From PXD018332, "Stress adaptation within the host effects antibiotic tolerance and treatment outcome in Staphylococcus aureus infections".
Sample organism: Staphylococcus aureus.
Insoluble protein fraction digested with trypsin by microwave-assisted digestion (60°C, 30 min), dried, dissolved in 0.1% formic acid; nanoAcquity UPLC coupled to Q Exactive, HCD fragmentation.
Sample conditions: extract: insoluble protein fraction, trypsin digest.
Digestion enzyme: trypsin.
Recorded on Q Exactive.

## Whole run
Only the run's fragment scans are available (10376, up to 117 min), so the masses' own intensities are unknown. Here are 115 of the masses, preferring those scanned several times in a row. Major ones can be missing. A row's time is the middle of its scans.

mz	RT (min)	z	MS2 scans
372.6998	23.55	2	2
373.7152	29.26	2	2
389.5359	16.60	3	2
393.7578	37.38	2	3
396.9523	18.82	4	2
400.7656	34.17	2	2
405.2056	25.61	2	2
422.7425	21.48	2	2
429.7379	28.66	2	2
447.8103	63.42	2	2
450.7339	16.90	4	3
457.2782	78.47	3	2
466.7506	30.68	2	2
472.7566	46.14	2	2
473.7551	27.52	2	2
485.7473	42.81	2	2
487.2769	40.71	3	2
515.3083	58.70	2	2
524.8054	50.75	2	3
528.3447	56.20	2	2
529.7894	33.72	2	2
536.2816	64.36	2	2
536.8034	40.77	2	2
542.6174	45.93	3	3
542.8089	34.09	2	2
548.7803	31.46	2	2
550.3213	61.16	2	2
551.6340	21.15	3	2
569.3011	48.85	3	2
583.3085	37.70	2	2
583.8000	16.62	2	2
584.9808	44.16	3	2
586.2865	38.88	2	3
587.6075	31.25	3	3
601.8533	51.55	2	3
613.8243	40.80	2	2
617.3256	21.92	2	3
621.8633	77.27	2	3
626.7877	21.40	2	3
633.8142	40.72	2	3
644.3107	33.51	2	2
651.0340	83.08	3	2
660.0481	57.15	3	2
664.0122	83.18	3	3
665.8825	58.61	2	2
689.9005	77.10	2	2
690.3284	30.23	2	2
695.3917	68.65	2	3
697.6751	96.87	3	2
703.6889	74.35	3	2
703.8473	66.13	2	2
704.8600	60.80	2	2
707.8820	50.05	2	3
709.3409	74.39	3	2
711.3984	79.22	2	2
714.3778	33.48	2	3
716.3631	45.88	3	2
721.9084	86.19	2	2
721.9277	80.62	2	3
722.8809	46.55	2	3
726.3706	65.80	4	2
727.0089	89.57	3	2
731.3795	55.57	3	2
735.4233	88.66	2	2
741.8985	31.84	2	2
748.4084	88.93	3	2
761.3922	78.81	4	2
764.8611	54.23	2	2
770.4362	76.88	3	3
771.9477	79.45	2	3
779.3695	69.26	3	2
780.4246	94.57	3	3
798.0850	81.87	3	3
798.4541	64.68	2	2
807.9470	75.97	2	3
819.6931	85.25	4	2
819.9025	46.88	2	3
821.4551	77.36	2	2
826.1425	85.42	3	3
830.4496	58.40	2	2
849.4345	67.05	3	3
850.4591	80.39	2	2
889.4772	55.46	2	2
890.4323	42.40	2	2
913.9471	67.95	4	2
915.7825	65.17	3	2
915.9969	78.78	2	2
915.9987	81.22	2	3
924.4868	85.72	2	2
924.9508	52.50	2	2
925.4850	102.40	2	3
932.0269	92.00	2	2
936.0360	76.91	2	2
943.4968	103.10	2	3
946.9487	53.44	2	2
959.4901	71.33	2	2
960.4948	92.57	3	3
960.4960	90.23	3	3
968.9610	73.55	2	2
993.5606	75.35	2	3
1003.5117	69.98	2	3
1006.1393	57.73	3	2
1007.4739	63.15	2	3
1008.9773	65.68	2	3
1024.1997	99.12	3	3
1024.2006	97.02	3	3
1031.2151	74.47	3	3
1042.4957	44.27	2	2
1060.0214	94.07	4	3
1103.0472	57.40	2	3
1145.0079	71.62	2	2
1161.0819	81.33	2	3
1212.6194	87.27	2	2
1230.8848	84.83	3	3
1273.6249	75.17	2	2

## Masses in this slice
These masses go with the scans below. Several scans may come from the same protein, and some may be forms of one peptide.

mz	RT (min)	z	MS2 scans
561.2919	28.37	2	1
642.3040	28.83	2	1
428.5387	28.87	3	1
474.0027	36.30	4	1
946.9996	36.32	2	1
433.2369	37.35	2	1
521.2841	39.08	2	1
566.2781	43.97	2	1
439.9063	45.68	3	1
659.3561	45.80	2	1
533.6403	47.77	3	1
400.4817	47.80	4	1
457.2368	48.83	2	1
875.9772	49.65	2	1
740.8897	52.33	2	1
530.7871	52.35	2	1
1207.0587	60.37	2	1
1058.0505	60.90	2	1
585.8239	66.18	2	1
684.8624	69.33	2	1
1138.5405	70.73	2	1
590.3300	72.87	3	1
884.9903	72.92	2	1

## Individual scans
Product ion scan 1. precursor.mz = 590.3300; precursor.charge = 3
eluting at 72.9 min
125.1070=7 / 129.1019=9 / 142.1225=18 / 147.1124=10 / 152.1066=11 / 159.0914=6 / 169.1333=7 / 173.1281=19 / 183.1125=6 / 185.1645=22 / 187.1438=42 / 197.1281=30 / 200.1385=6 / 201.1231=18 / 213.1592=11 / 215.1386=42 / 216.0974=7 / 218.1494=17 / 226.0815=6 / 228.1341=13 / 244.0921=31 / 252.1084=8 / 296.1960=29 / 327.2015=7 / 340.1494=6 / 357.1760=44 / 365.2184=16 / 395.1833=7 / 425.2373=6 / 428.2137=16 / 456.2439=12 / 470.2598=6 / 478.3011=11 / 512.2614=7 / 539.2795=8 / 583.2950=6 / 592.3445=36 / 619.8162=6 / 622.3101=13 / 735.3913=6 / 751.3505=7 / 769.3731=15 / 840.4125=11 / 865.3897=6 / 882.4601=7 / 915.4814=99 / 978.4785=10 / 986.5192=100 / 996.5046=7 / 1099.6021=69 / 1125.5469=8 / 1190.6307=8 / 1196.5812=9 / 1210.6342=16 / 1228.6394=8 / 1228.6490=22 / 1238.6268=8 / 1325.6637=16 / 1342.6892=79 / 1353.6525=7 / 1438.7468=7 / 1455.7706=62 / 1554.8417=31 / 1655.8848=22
Match: LTVINELAWHNLFAK
Chance of being right: 0.99
Peaks accounted for: y8 (986.5192), y7 (915.4814), y11 (1342.6892), y9 (1099.6021), y12 (1455.7706), internal-INE (357.1760), a2 (187.1438), b2 (215.1386), y5 (592.3445), y13 (1554.8417), internal-NE (244.0921), b2-H2O (197.1281), b3-H2O (296.1960), y14 (1655.8848), internal-VI-CO (185.1645), y10 (1228.6490), y2-NH3 (201.1231), y2 (218.1494), y11-NH3 (1325.6637), y3 (365.2184), y10-H2O (1210.6342), internal-NELA (428.2137), internal-IN (228.1341), internal-VINE (456.2439), y4 (478.3011), internal-VI (213.1592), y1 (147.1124), y1-H2O (129.1019), internal-HN (252.1084), internal-VIN (327.2015), internal-HNLF (512.2614), internal-NE-CO (216.0974), internal-AWH (395.1833), y12-NH3 (1438.7468), y2-H2O (200.1385), immonium W (159.0914), internal-INEL (470.2598), internal-NE-H2O (226.0815), y3(2+) (183.1125)

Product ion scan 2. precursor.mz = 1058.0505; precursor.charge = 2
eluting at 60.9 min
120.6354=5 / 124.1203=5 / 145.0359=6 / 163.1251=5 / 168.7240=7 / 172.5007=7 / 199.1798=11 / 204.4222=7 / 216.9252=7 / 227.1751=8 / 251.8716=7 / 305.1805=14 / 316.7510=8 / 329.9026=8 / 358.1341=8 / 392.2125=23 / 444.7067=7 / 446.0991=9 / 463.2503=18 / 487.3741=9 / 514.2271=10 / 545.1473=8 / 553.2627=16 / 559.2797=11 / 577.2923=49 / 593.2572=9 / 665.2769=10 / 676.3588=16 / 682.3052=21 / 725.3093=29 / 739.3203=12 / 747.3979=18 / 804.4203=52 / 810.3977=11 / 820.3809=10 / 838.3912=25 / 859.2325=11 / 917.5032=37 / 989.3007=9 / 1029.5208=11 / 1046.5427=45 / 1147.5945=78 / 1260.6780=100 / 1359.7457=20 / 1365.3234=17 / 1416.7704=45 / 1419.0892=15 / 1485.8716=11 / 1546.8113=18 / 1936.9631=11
Match: ILDNNEGVLTELGAVNASTGK
Chance of being right: 0.99
Peaks accounted for: y13 (1260.6780), y12 (1147.5945), y9 (804.4203), y6 (577.2923), y11 (1046.5427), y15 (1416.7704), y10 (917.5032), b8-NH3 (838.3912), y4 (392.2125), b6-NH3 (682.3052), y14 (1359.7457), y5 (463.2503), y8 (747.3979), y7 (676.3588), b5-NH3 (553.2627), y3 (305.1805), b7-NH3 (739.3203), y11-NH3 (1029.5208), y6-H2O (559.2797), a2 (199.1798), b2 (227.1751), internal-NNE (358.1341)

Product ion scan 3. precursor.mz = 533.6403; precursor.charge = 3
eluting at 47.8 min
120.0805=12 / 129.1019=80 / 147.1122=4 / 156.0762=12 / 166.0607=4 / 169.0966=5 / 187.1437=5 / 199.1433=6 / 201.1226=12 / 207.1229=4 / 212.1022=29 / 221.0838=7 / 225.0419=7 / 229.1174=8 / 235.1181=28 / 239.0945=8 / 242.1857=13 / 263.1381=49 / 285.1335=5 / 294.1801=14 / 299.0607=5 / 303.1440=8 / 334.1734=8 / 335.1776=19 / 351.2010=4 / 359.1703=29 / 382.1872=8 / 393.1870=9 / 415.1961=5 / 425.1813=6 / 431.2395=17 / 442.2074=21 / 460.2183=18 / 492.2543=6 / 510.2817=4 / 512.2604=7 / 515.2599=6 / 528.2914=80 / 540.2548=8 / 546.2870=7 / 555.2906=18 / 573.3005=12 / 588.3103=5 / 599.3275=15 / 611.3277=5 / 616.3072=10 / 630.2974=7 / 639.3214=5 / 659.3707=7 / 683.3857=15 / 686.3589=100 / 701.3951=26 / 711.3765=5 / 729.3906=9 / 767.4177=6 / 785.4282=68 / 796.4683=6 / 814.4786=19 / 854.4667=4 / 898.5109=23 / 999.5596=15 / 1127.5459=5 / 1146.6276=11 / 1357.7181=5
Match: IKPNFTIVSAPHFK
Chance of being right: 0.99
Peaks accounted for: y6 (686.3589), y4 (528.2914), y1-H2O (129.1019), y7 (785.4282), internal-PNF (359.1703), internal-PN (212.1022), internal-PH (235.1181), b6 (701.3951), y8 (898.5109), b7 (814.4786), internal-PNFT (460.2183), y3 (431.2395), y5 (599.3275), y9 (999.5596), b6-H2O (683.3857), y2 (294.1801), b2 (242.1857), internal-PNFTI (573.3005), immonium F (120.0805), y10 (1146.6276), internal-SAPH (393.1870), internal-PHF (382.1872), b7-H2O (796.4683), y7-H2O (767.4177), y12 (1357.7181), internal-HF (285.1335), internal-AP (169.0966), internal-PH-CO (207.1229), y4-H2O (510.2817), b6(2+) (351.2010), y1 (147.1122)

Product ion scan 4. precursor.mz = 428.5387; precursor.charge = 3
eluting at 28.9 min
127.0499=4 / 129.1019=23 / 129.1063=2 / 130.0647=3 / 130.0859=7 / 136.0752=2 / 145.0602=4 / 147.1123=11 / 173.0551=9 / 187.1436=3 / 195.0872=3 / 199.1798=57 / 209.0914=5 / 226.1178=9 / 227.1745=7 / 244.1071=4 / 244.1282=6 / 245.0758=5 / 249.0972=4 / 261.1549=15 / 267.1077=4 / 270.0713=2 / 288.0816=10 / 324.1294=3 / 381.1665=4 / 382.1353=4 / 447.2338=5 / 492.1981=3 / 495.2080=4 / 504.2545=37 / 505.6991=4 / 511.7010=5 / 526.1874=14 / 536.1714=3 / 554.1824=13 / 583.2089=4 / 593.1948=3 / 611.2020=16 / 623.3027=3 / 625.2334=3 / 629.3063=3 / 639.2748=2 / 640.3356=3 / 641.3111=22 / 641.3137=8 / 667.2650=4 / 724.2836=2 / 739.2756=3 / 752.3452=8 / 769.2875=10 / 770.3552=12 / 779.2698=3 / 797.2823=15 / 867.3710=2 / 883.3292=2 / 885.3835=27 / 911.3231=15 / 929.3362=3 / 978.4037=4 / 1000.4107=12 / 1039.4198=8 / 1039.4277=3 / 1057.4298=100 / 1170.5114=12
Match: LIGDDEHGWNK
Chance of being right: 0.99
Peaks accounted for: y9 (1057.4298), a2 (199.1798), y4 (504.2545), y7 (885.3835), y1-H2O (129.1019), y2 (261.1549), y10 (1170.5114), y8 (1000.4107), y6 (770.3552), y1 (147.1123), internal-GDD (288.0816), internal-GD (173.0551), y9-H2O (1039.4198), y6-H2O (752.3452), y5 (641.3137), b2 (227.1745), y1-NH3 (130.0859), y2-NH3 (244.1282), y3 (447.2338), internal-DE (245.0758), internal-HGW (381.1665), internal-HGWN (495.2080), internal-GW (244.1071), internal-EH-H2O (249.0972), internal-GD-CO (145.0602), internal-EH (267.1077), internal-DEH (382.1353), internal-HG (195.0872), internal-EHG (324.1294), y8-NH3(2+) (492.1981), y7-H2O (867.3710)

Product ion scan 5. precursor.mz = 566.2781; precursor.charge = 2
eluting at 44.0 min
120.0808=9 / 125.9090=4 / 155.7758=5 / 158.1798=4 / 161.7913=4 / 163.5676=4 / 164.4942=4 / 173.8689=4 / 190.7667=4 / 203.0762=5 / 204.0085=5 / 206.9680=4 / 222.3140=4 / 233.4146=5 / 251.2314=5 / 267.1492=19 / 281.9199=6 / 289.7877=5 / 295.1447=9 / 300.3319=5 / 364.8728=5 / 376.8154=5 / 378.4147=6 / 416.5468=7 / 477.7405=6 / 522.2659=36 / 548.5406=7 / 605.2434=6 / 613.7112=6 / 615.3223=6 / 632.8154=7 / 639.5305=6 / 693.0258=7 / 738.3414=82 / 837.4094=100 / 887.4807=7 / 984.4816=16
Match: FFVSEPSYR
Chance of being right: 0.99
Peaks accounted for: y7 (837.4094), y6 (738.3414), y4 (522.2659), a2 (267.1492), y8 (984.4816), immonium F (120.0808), b2 (295.1447)

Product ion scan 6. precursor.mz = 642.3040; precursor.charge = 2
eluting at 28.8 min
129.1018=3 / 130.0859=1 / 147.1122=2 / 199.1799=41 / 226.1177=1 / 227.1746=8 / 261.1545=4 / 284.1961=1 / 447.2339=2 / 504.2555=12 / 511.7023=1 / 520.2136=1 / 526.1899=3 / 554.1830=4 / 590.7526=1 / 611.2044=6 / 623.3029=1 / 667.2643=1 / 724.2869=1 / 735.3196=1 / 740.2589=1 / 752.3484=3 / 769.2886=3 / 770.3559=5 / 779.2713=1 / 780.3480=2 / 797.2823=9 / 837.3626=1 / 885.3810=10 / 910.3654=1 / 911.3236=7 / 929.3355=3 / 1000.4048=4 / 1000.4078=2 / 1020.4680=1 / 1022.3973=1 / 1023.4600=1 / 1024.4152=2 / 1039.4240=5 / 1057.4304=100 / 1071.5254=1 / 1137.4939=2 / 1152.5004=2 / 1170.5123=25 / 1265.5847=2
Same neutral mass as scan 4, at another charge and at about the same time. Shared peaks include scan 4's y2, y3, y4, y6, y7, y8, y9 and y10.
Match: LIGDDEHGWNK
Chance of being right: 0.99
Peaks accounted for: y9 (1057.4304), a2 (199.1799), y10 (1170.5123), y4 (504.2555), y7 (885.3810), b2 (227.1746), y9-H2O (1039.4240), y6 (770.3559), y2 (261.1545), y6-H2O (752.3484), y1-H2O (129.1018), y3 (447.2339), y1 (147.1122), b10 (1137.4939), y8 (1000.4078), b7 (780.3480), y10-H2O (1152.5004), y1-NH3 (130.0859), b3 (284.1961), y9-H2O(2+) (520.2136), b8 (837.3626)

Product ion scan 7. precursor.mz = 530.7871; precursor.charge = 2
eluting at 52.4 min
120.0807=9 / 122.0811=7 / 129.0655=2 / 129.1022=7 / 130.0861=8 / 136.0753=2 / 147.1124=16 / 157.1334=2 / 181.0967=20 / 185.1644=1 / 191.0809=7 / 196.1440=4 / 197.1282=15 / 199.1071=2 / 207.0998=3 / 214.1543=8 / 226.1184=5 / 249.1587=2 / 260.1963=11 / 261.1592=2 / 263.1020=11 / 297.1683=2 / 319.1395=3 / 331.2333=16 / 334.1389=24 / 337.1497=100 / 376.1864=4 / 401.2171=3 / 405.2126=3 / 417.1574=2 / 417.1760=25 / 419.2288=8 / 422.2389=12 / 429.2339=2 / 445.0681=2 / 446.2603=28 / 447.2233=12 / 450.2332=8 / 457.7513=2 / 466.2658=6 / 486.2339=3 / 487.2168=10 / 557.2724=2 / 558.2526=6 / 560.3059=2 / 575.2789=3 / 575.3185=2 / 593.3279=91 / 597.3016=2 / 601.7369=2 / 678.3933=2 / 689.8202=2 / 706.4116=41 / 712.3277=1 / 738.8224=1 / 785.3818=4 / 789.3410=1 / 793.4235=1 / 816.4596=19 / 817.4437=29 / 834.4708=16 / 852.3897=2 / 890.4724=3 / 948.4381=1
Match: EPQIFDAIK
Chance of being right: 0.99
Peaks accounted for: b3-H2O (337.1497), y5 (593.3279), y6 (706.4116), y7-NH3 (817.4437), y4 (446.2603), internal-FDA (334.1389), y7-H2O (816.4596), y1 (147.1124), y3 (331.2333), y7 (834.4708), internal-IFDA (447.2233), y2 (260.1963), internal-FD (263.1020), immonium F (120.0807), y1-NH3 (130.0861), b4-H2O (450.2332), y1-H2O (129.1022), y8(2+) (466.2658), internal-PQ (226.1184), internal-IFD (376.1864), y4-NH3 (429.2339), b5-H2O (597.3016), a2 (199.1071), y8-NH3(2+) (457.7513), y5-H2O (575.3185), internal-IF (261.1592), y5(2+) (297.1683), b6-H2O (712.3277)

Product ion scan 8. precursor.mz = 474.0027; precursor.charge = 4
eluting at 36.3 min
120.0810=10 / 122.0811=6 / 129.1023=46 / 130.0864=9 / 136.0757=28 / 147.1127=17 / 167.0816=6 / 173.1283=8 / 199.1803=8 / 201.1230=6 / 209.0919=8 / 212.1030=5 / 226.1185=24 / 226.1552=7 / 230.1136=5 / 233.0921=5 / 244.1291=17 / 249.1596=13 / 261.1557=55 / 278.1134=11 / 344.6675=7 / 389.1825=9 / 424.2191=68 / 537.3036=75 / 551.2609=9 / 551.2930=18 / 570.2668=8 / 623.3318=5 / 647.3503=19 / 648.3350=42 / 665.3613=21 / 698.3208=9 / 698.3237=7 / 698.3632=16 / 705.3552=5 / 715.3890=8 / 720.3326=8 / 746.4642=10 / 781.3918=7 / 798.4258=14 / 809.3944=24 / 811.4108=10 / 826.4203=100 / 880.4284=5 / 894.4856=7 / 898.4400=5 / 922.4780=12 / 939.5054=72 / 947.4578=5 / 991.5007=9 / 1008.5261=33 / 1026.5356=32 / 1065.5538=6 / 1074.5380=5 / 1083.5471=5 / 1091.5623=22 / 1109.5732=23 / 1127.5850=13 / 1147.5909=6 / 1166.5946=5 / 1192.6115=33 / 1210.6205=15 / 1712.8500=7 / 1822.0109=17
Match: KPTSHFQLSTTQLYNK
Chance of being right: 0.99
Peaks accounted for: b7 (826.4203), y4 (537.3036), b8 (939.5054), y3 (424.2191), y2 (261.1557), y1-H2O (129.1023), y5-NH3 (648.3350), b9-H2O (1008.5261), b9 (1026.5356), immonium Y (136.0757), b7-NH3 (809.3944), b10-H2O (1109.5732), y5 (665.3613), b5 (551.2930), y2-NH3 (244.1291), y1 (147.1127), b6 (698.3632), b11-H2O (1210.6205), a7 (798.4258), b10 (1127.5850), b8-NH3 (922.4780), internal-YN (278.1134), immonium F (120.0810), y1-NH3 (130.0864), internal-PTSHF (570.2668), internal-LS-CO (173.1283), internal-PTSHFQ (698.3237), b2 (226.1552), internal-LS (201.1230), internal-TQ (230.1136), internal-TQ-H2O (212.1030)

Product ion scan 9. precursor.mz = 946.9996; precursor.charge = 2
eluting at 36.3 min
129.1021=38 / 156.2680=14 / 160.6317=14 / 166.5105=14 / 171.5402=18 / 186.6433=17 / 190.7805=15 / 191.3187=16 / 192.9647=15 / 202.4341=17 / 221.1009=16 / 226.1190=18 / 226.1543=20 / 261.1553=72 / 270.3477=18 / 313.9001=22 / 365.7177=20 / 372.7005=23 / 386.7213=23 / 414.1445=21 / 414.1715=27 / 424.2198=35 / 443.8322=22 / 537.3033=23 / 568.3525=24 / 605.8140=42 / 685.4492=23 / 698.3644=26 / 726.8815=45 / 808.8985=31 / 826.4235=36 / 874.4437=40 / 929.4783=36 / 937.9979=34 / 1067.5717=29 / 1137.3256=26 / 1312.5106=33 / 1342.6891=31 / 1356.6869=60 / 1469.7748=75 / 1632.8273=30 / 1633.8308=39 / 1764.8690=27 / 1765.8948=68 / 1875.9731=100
Same neutral mass as scan 8, in a different charge state and at about the same time. Recurring here: scan 8's b2, b6, b7, y2, y3 and y4.
Match: KPTSHFQLSTTQLYNK
Chance of being right: 0.99
Peaks accounted for: b13 (1469.7748), y2 (261.1553), b12 (1356.6869), b13-NH3(2+) (726.8815), b11-H2O(2+) (605.8140), y15-NH3(2+) (874.4437), b14 isotope (1633.8308), y1-H2O (129.1021), b7 (826.4235), y3 (424.2198), prec-H2O(2+) (937.9979), y11 (1342.6891), b14 (1632.8273), y9 (1067.5717), y15 (1764.8690), b6 (698.3644), y4 (537.3033), b2 (226.1543)

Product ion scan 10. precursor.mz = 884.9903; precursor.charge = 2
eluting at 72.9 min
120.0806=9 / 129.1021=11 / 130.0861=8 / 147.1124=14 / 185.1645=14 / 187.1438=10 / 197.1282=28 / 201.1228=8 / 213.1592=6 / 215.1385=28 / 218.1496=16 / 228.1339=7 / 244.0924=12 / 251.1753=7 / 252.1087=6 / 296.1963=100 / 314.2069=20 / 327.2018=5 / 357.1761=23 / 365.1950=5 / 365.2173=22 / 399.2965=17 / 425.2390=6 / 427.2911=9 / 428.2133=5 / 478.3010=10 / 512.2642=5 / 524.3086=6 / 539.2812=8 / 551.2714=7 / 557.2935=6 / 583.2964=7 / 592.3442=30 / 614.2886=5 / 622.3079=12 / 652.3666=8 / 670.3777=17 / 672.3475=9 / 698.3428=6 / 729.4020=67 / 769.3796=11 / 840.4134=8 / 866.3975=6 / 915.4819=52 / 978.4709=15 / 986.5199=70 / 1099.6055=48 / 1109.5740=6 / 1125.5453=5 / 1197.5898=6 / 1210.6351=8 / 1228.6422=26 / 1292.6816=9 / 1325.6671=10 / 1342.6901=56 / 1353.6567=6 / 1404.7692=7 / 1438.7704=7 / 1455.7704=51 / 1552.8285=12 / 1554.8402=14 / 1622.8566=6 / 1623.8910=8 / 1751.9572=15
The same neutral mass as scan 1, in a different charge state and at about the same time. Recurring here: that scan's y5, y7, y8, y9, y10, y11, y12 and y13.
Match: LTVINELAWHNLFAK
Chance of being right: 0.99
Peaks accounted for: b3-H2O (296.1963), y8 (986.5199), y6 (729.4020), y11 (1342.6901), y7 (915.4819), y12 (1455.7704), y9 (1099.6055), y5 (592.3442), b2 (215.1385), b2-H2O (197.1282), y10 (1228.6422), internal-INE (357.1761), y3 (365.2173), b3 (314.2069), b6 (670.3777), a4 (399.2965), y2 (218.1496), y1 (147.1124), y13 (1554.8402), internal-VI-CO (185.1645), internal-NE (244.0924), y1-H2O (129.1021), y11-NH3 (1325.6671), a2 (187.1438), y4 (478.3010), immonium F (120.0806), b4 (427.2911), b6-H2O (652.3666), y2-NH3 (201.1228), y1-NH3 (130.0861), y10-H2O (1210.6351), internal-WHNL (551.2714), internal-IN (228.1339), b12 (1404.7692), internal-VI (213.1592), internal-HN (252.1087), b5-NH3 (524.3086), b14 (1622.8566), internal-HNL (365.1950), internal-NELA (428.2133), internal-HNLF (512.2642), internal-VIN (327.2018)

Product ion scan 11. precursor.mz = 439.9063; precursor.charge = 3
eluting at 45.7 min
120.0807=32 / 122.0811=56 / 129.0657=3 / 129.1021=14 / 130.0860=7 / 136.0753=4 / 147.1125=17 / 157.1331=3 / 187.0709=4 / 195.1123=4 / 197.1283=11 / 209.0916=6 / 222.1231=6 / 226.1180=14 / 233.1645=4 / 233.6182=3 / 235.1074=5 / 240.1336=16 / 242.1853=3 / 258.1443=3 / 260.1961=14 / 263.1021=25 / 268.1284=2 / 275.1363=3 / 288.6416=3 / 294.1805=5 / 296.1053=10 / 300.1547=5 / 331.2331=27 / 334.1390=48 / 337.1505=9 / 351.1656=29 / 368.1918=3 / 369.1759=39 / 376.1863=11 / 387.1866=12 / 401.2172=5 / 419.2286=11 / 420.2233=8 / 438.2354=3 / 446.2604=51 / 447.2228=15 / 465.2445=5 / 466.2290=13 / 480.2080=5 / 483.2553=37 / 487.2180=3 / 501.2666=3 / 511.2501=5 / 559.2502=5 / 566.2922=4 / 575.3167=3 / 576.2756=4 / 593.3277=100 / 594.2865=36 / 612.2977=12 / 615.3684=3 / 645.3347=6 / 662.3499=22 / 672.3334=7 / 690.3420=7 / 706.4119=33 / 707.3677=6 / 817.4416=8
Against scan 7, the neutral mass is about 257.14 Da heavier. The peaks in common include that scan's y1, y2, y3, y4, y5 and y6.
Match: EKEPQIFDAIK
Chance of being right: 0.99
Peaks accounted for: y5 (593.3277), y4 (446.2604), internal-FDA (334.1390), b3-H2O (369.1759), internal-KEPQ (483.2553), b5-H2O (594.2865), y6 (706.4119), immonium F (120.0807), y3 (331.2331), internal-FD (263.1021), y1 (147.1125), b2-H2O (240.1336), internal-IFDA (447.2228), internal-PQ (226.1180), y1-H2O (129.1021), y2 (260.1961), b4-H2O (466.2290), b5 (612.2977), b3 (387.1866), internal-IFD (376.1863), y7-NH3 (817.4416), internal-PQIFDA (672.3334), y1-NH3 (130.0860), b6-H2O (707.3677), internal-FD-CO (235.1074), internal-DAI (300.1547), internal-DA (187.0709), y2-H2O (242.1853), b4-H2O(2+) (233.6182), b2 (258.1443), y5-H2O (575.3167)

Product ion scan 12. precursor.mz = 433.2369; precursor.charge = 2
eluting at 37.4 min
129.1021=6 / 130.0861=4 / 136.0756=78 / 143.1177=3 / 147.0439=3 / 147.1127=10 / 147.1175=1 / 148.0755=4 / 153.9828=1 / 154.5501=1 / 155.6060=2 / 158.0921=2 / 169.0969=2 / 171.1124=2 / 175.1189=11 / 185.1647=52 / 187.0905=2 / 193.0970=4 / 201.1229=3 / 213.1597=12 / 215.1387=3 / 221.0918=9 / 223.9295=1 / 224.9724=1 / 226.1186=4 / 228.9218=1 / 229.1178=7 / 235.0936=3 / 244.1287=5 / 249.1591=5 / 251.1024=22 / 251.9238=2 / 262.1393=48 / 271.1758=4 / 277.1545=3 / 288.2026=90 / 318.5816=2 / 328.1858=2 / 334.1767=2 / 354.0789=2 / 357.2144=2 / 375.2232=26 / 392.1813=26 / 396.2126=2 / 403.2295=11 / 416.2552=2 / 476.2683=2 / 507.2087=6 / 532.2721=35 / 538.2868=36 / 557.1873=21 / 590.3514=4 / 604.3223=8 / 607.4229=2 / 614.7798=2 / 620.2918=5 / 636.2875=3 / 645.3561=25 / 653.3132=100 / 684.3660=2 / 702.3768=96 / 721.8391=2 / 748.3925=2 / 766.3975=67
Match: VLDYLDK
Chance of being right: 0.99
Peaks accounted for: y5 (653.3132), immonium Y (136.0756), y6 (766.3975), a2 (185.1647), y2 (262.1393), y4 (538.2868), internal-LDY (392.1813), y3 (375.2232), b2 (213.1597), y1 (147.1127), internal-LD (229.1178), y1-H2O (129.1021), internal-DYLD (507.2087), y2-H2O (244.1287), internal-YL-CO (249.1591), y1-NH3 (130.0861), y5-NH3 (636.2875), internal-LD-CO (201.1229), internal-YL (277.1545), b3 (328.1858), y6-H2O (748.3925), y3-H2O (357.2144)
Another precursor seems to contribute: YGIEDIR/2 at m/z 433.22, with y1 (175.1189), b2 (221.0918), y2 (288.2026), b3 (334.1767), y3 (403.2295), y4 (532.2721), y5 (645.3561), y6 (702.3768)

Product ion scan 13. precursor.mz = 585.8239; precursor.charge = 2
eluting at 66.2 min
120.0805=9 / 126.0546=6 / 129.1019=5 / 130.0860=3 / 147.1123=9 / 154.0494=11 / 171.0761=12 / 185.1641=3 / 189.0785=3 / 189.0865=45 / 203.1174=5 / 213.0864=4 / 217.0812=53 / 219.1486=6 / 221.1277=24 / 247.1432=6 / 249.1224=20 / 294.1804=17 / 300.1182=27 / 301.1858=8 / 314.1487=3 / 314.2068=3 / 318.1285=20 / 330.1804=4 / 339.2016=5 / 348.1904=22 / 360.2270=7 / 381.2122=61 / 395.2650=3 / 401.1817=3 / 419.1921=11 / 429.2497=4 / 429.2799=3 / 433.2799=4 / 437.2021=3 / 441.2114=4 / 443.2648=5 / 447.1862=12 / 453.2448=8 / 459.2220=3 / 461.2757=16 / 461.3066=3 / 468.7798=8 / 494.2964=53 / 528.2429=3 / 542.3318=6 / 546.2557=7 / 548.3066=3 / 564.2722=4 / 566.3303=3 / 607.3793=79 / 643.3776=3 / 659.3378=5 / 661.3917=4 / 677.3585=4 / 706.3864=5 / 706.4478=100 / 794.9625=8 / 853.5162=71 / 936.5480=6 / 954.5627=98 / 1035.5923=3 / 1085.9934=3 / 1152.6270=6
Match: SETFVIISFK
Chance of being right: 0.99
Peaks accounted for: y6 (706.4478), y8 (954.5627), y5 (607.3793), y7 (853.5162), y3 (381.2122), y4 (494.2964), b2 (217.0812), a2 (189.0865), b3-H2O (300.1182), internal-TF-CO (221.1277), internal-TFV (348.1904), b3 (318.1285), internal-TF (249.1224), y2 (294.1804), internal-TFVI (461.2757), b4-H2O (447.1862), y1 (147.1123), immonium F (120.0805), y8-H2O(2+) (468.7798), internal-FVI (360.2270), b5-H2O (546.2557), y8-H2O (936.5480), internal-FV (247.1432), internal-FV-CO (219.1486), y1-H2O (129.1019), b6-H2O (659.3378), internal-TFV-H2O (330.1804), internal-IIS (314.2068), y1-NH3 (130.0860)

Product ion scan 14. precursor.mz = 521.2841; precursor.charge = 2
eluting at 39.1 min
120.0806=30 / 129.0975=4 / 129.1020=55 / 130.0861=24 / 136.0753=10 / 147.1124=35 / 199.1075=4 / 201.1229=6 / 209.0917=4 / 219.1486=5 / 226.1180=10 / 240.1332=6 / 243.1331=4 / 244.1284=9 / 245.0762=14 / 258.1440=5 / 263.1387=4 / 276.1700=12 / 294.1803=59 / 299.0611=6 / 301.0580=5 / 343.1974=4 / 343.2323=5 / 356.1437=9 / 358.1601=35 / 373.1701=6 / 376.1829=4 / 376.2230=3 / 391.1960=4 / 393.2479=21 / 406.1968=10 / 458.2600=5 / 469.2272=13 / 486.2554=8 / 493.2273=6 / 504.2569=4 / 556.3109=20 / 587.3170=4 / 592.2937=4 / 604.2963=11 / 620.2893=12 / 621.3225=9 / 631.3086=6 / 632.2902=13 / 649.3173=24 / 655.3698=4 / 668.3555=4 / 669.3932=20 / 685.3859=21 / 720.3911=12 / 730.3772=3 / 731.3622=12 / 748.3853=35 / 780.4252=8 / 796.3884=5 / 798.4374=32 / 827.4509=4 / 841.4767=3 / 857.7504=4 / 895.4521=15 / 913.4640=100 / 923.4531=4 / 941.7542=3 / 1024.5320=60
Match: KDELYVFK
Chance of being right: 0.99
Peaks accounted for: y7 (913.4640), y2 (294.1803), y1-H2O (129.1020), internal-DEL (358.1601), y1 (147.1124), b6 (748.3853), y6 (798.4374), immonium F (120.0806), b5 (649.3173), y1-NH3 (130.0861), y3 (393.2479), y4 (556.3109), y5 (669.3932), b7 (895.4521), internal-DE (245.0762), b5-NH3 (632.2902), b4-NH3 (469.2272), y2-H2O (276.1700), a6 (720.3911), b6-NH3 (731.3622), internal-ELY (406.1968), immonium Y (136.0753), b2-H2O (226.1180), a5 (621.3225), b2 (244.1284), b3-NH3 (356.1437), y6-H2O (780.4252), b4 (486.2554), b3 (373.1701), b5-H2O (631.3086), a4 (458.2600), internal-YV (263.1387), internal-EL (243.1331), b6-H2O (730.3772), y3-NH3 (376.2230)
Another precursor seems to contribute: ISGVPIVDNK/2 at m/z 521.30, with b2 (201.1229), b3 (258.1440), y3 (376.1829), y6 (685.3859), y8 (841.4767)

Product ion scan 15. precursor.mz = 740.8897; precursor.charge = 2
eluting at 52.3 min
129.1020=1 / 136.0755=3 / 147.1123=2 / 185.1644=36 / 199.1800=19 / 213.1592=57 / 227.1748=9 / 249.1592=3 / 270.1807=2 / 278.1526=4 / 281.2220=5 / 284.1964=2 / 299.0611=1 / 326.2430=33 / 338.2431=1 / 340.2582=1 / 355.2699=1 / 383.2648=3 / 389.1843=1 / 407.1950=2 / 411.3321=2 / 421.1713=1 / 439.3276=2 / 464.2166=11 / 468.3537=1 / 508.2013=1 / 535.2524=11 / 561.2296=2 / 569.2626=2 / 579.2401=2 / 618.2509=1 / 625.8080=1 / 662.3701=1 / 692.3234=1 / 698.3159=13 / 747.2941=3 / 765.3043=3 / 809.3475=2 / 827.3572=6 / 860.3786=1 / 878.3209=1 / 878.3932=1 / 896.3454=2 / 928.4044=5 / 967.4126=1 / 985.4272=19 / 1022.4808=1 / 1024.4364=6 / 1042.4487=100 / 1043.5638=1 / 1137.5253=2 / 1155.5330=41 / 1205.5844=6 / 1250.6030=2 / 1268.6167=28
Match: VILIGGTEYAGEMK
Chance of being right: 0.99
Peaks accounted for: y10 (1042.4487), b2 (213.1592), y11 (1155.5330), a2 (185.1644), b3 (326.2430), y12 (1268.6167), y9 (985.4272), internal-IL-CO (199.1800), y6 (698.3159), y4 (464.2166), y5 (535.2524), internal-IL (227.1748), y10-H2O (1024.4364), y7 (827.3572), y8 (928.4044), y2 (278.1526), immonium Y (136.0755), y7-H2O (809.3475), y11-H2O (1137.5253), internal-LIG (284.1964), a4 (411.3321), y12-H2O (1250.6030), y3 (407.1950), y1 (147.1123), b4 (439.3276), y11-H2O(2+) (569.2626), y12-H2O(2+) (625.8080), y9-H2O (967.4126), internal-EYAG (421.1713), y1-H2O (129.1020), y3-H2O (389.1843), internal-ILI (340.2582)

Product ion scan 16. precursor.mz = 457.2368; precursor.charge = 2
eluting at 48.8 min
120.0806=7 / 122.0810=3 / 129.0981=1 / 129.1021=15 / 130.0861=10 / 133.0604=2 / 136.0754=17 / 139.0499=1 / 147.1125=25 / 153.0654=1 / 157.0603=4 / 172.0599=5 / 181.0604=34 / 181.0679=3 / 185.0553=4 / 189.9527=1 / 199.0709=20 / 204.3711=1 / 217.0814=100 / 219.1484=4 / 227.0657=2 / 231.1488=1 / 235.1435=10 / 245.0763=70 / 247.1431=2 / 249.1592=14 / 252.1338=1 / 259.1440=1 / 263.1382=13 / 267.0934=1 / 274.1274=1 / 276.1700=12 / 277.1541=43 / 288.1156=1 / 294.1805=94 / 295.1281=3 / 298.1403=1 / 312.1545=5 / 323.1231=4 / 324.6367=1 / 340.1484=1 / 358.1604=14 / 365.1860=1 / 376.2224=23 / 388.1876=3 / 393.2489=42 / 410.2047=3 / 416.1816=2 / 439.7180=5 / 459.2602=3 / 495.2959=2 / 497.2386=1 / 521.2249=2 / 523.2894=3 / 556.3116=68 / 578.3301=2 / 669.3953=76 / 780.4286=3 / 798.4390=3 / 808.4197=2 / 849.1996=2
Relative to scan 14, the neutral mass is about 128.09 Da lighter. Shared peaks include scan 14's y1, y2, y3, y4, y5 and y6. Shifted by that mass: scan 14's b3 to 245.0763 (b2 here), b4 to 358.1604 (b3 here), b5 to 521.2249 (b4 here).
Match: DELYVFK
Chance of being right: 0.99
Peaks accounted for: a2 (217.0814), y2 (294.1805), y5 (669.3953), b2 (245.0763), y4 (556.3116), y2-NH3 (277.1541), y3 (393.2489), y1 (147.1125), y3-NH3 (376.2224), immonium Y (136.0754), y1-H2O (129.1021), b3 (358.1604), internal-YV (263.1382), y2-H2O (276.1700), internal-YV-CO (235.1435), y1-NH3 (130.0861), immonium F (120.0806), internal-VF-CO (219.1484), y6 (798.4390), internal-YVF (410.2047), internal-LYVF (523.2894), y6-H2O (780.4286), b2-H2O (227.0657), b4 (521.2249), internal-VF (247.1431), b3-H2O (340.1484)

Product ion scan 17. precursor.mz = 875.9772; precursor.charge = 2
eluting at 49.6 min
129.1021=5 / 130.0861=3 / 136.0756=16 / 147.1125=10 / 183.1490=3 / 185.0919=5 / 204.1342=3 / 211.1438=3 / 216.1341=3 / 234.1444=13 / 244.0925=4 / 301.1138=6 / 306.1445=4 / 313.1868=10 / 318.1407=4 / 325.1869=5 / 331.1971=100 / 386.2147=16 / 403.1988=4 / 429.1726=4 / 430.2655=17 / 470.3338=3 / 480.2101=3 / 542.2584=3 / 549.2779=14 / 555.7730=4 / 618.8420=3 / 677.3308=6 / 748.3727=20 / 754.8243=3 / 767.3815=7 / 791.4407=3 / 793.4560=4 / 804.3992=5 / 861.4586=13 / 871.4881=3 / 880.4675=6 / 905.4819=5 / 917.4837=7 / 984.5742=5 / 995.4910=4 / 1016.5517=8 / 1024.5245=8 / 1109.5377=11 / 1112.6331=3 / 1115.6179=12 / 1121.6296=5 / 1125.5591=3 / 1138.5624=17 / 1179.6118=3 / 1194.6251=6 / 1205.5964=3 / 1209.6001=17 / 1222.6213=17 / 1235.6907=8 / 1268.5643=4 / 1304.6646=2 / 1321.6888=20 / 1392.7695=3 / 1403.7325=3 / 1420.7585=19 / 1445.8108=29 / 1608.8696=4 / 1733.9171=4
Match: AAYPINHIDNIVVPSK
Chance of being right: 0.99
Peaks accounted for: y3 (331.1971), y13 (1445.8108), b12 (1321.6888), b13 (1420.7585), y4 (430.2655), b11 (1222.6213), immonium Y (136.0756), y2 (234.1444), b10 (1109.5377), y1 (147.1125), y3-H2O (313.1868), b7 (767.3815), a11 (1194.6251), b8 (880.4675), internal-PIN (325.1869), y9 (984.5742), y10 (1121.6296), internal-PS (185.0919), y1-H2O (129.1021), b9 (995.4910), b4 (403.1988), b3 (306.1445), y14 (1608.8696), y8 (871.4881), b13-NH3 (1403.7325), y1-NH3 (130.0861), internal-PI-CO (183.1490), a13 (1392.7695), internal-PI (211.1438), y2-H2O (216.1341), b11-NH3 (1205.5964), b12-NH3 (1304.6646)

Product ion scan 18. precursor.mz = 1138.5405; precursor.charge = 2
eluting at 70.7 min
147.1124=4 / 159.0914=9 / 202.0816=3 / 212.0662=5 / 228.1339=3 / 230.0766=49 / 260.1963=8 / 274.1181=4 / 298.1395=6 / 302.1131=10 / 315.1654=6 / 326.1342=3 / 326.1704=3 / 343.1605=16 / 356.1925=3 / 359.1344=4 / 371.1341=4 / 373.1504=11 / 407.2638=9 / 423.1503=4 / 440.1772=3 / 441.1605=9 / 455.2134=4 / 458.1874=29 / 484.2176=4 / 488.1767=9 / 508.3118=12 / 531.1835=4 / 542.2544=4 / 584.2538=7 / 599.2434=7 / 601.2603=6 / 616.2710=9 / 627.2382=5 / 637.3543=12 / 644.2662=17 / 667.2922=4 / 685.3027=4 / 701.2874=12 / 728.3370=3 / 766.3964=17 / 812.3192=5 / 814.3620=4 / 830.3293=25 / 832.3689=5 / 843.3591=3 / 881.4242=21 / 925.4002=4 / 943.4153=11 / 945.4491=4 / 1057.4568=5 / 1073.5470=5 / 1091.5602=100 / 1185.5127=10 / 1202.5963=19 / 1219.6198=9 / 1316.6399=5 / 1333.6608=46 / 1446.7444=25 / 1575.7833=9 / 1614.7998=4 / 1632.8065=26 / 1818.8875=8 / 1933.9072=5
Match: DNIDWGEINQPIDEETFLK
Chance of being right: 0.99
Peaks accounted for: y9 (1091.5602), b2 (230.0766), y11 (1333.6608), b4 (458.1874), y14 (1632.8065), y12 (1446.7444), b7 (830.3293), y7 (881.4242), y10-NH3 (1202.5963), b5 (644.2662), y6 (766.3964), b3 (343.1605), y4 (508.3118), y5 (637.3543), b6 (701.2874), internal-WGE (373.1504), b8 (943.4153), b10 (1185.5127), internal-DW (302.1131), internal-DWGE (488.1767), y3 (407.2638), y10 (1219.6198), immonium W (159.0914), a5 (616.2710), b4-NH3 (441.1605), y13 (1575.7833), y2 (260.1963), y15 (1818.8875), internal-PIDEE (584.2538), a3 (315.1654), b5-NH3 (627.2382), y9-H2O (1073.5470), b9 (1057.4568), y11-NH3 (1316.6399), b2-H2O (212.0662), b7-H2O (812.3192), y16 (1933.9072), internal-DW-CO (274.1181), y1 (147.1124), internal-PIDE (455.2134), internal-PIDEET (685.3027), y14-H2O (1614.7998), internal-DWG (359.1344), b8-H2O (925.4002), internal-PID (326.1704), b3-NH3 (326.1342), b4-H2O (440.1772), internal-NI (228.1339), a2 (202.0816), internal-INQ (356.1925)

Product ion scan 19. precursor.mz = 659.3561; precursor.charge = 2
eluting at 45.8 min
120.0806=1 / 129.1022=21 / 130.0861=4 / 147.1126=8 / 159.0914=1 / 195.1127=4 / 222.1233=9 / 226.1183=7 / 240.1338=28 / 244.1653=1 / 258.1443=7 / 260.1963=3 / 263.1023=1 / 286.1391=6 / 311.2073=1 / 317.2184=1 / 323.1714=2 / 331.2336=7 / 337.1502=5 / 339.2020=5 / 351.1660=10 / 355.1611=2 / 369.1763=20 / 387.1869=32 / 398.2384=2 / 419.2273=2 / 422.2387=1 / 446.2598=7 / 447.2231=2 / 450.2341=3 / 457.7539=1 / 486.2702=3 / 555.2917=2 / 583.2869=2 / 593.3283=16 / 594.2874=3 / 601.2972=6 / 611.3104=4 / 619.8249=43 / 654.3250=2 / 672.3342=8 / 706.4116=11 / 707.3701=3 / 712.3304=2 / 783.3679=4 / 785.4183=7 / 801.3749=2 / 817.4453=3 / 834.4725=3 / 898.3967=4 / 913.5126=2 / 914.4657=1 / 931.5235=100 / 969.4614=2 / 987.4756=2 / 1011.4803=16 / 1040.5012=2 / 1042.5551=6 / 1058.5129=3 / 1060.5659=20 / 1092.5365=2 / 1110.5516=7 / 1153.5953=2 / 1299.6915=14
The same neutral mass as scan 11, at another charge and at about the same time. The peaks in common include that scan's b2, b3, y1, y2, y3, y4, y5 and y6.
Match: EKEPQIFDAIK
Chance of being right: 0.99
Peaks accounted for: y8 (931.5235), b3 (387.1869), b2-H2O (240.1338), y1-H2O (129.1022), y9 (1060.5659), b3-H2O (369.1763), y5 (593.3283), y6 (706.4116), y1 (147.1126), internal-PQIFDA (672.3342), b2 (258.1443), internal-PQ (226.1183), y4 (446.2598), y3 (331.2336), y9-H2O (1042.5551), internal-PQIFD (601.2972), internal-PQI (339.2020), internal-EPQ-H2O (337.1502), y1-NH3 (130.0861), y7 (834.4725), internal-PQIF (486.2702), y2 (260.1963), b9 (1058.5129), b6-H2O (707.3701), b5-H2O (594.2874), y7-NH3 (817.4453), internal-IFDA (447.2231), b8 (987.4756), b8-H2O (969.4614), y8-H2O (913.5126), b9-H2O (1040.5012), b10-H2O (1153.5953), internal-EPQ (355.1611), internal-FD (263.1023), y8-NH3(2+) (457.7539), immonium F (120.0806)

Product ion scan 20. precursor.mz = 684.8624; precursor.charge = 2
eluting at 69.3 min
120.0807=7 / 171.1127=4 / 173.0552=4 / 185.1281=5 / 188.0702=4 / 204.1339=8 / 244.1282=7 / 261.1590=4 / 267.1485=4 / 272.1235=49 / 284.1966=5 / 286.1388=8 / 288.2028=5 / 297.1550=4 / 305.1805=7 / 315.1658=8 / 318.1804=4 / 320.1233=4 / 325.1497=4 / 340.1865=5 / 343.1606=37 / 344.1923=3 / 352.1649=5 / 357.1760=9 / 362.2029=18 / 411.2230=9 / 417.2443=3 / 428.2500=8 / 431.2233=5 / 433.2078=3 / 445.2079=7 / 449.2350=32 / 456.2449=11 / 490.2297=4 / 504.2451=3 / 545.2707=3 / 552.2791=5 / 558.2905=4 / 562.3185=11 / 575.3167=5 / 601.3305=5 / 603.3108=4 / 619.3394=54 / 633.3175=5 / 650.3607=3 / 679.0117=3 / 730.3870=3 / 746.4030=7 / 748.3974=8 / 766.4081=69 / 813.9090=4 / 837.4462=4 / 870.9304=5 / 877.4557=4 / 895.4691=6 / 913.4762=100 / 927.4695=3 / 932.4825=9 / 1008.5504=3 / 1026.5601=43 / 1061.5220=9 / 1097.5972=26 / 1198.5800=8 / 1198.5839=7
Match: GDVALFFGLSGTGK
Chance of being right: 0.99
Peaks accounted for: y9 (913.4762), y8 (766.4081), y7 (619.3394), b3 (272.1235), y10 (1026.5601), b4 (343.1606), y5 (449.2350), y11 (1097.5972), y4 (362.2029), b5 (456.2449), y6 (562.3185), a5 (428.2500), internal-DVA (286.1388), a4 (315.1658), y2 (204.1339), y8-H2O (748.3974), a3 (244.1282), immonium F (120.0807), y3 (305.1805), y9-H2O (895.4691), y5-H2O (431.2233), internal-AL (185.1281), internal-FFG (352.1649), y7-H2O (601.3305), a6 (575.3167), internal-VAL (284.1966), internal-VA (171.1127), b6 (603.3108), b2 (173.0552), internal-FGL (318.1804), b4-H2O (325.1497), internal-LF (261.1590), y4-H2O (344.1923), y10-H2O (1008.5504)

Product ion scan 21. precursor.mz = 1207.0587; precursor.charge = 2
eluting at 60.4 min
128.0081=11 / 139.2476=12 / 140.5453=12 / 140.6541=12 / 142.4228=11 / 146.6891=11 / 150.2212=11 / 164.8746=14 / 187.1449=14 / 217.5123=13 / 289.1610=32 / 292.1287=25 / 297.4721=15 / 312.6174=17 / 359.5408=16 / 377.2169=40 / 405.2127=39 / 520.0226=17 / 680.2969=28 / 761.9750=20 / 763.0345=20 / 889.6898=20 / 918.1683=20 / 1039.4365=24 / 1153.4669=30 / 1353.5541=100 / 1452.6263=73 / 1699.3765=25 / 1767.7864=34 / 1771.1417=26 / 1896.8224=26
Match: YGAILENTVVAEDGSVDFEDNR
Chance of being right: 0.90
Peaks accounted for: y12 (1353.5541), y13 (1452.6263), a4 (377.2169), b4 (405.2127), y2 (289.1610), y10 (1153.4669), y5 (680.2969), b3 (292.1287)

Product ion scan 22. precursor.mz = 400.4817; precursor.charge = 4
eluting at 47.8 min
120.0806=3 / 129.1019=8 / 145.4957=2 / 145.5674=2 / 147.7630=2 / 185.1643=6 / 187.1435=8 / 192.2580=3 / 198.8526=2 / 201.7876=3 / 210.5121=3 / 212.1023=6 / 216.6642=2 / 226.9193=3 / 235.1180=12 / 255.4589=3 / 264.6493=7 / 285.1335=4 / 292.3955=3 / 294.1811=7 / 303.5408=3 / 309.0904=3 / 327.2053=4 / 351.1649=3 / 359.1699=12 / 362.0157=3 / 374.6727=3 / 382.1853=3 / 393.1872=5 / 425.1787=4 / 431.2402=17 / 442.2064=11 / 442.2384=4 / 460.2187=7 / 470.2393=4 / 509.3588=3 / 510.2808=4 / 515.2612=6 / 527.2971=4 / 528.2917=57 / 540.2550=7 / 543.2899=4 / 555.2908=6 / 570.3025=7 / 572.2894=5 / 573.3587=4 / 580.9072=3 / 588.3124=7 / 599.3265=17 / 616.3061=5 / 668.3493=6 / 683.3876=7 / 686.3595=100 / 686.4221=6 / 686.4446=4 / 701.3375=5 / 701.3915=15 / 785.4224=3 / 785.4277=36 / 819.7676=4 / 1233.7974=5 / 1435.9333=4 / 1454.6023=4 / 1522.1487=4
The same neutral mass as scan 3, at another charge and at about the same time. The peaks in common include that scan's b6, y2, y3, y4, y5, y6 and y7.
Match: IKPNFTIVSAPHFK
Chance of being right: 0.99
Peaks accounted for: y6 (686.3595), y4 (528.2917), y7 (785.4277), y5 (599.3265), y3 (431.2402), b6 (701.3915), internal-PH (235.1180), internal-PNF (359.1699), y1-H2O (129.1019), b6-H2O (683.3876), y2 (294.1811), y4(2+) (264.6493), internal-PNFT (460.2187), y6-H2O (668.3493), internal-PN (212.1023), internal-SAPH (393.1872), y4-H2O (510.2808), internal-HF (285.1335), internal-PHF (382.1853), immonium F (120.0806)

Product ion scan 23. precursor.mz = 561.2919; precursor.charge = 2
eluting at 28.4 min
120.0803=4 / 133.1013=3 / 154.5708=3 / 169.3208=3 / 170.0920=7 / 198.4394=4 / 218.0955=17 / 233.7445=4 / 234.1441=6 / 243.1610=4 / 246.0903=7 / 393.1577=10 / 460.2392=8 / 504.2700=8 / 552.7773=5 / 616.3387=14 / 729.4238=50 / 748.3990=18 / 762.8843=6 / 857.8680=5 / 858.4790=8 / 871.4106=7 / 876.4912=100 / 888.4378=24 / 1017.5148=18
Match: NMFIRPESK
Chance of being right: 0.99
Peaks accounted for: y7 (876.4912), y6 (729.4238), b7 (888.4378), a2 (218.0955), y5 (616.3387), b3 (393.1577), y7-H2O (858.4790), y4 (460.2392), y8(2+) (504.2700), b7-NH3 (871.4106), b2 (246.0903), y2 (234.1441), prec-NH3(2+) (552.7773), immonium F (120.0803)

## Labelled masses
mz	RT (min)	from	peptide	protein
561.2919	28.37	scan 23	NMFIRPESK	pckA
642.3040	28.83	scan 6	LIGDDEHGWNK	pckA
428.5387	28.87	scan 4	LIGDDEHGWNK	pckA
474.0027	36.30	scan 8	KPTSHFQLSTTQLYNK	pckA
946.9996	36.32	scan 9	KPTSHFQLSTTQLYNK	pckA
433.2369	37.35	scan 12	VLDYLDK	pckA
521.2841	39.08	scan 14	KDELYVFK	pckA
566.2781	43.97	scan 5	FFVSEPSYR	pckA
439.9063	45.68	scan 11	EKEPQIFDAIK	pckA
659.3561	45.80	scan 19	EKEPQIFDAIK	pckA
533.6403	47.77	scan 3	IKPNFTIVSAPHFK	pckA
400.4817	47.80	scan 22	IKPNFTIVSAPHFK	pckA
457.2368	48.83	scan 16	DELYVFK	pckA
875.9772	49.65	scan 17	AAYPINHIDNIVVPSK	pckA
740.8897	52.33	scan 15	VILIGGTEYAGEMK	pckA
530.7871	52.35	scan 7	EPQIFDAIK	pckA
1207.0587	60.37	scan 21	YGAILENTVVAEDGSVDFEDNR	pckA
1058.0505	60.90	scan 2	ILDNNEGVLTELGAVNASTGK	pckA
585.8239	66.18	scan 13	SETFVIISFK	pckA
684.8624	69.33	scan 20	GDVALFFGLSGTGK	pckA
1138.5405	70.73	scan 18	DNIDWGEINQPIDEETFLK	pckA
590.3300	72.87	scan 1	LTVINELAWHNLFAK	pckA
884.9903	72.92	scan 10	LTVINELAWHNLFAK	pckA

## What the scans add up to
- Scans 1, 2, 3, 4, 5, 6, 7, 8, 9, 10, 11, 12, 13, 14, 15, 16, 17, 18, 19, 20, 21, 22 and 23: 18 peptides of Phosphoenolpyruvate carboxykinase (ATP) (pckA, P0C1S4). These scans cover residues 18-54, 64-91, 96-110, 123-146, 152-165, 175-184, 187-200, 229-242, 253-263, 283-315 and 322-337 of its 530 residues.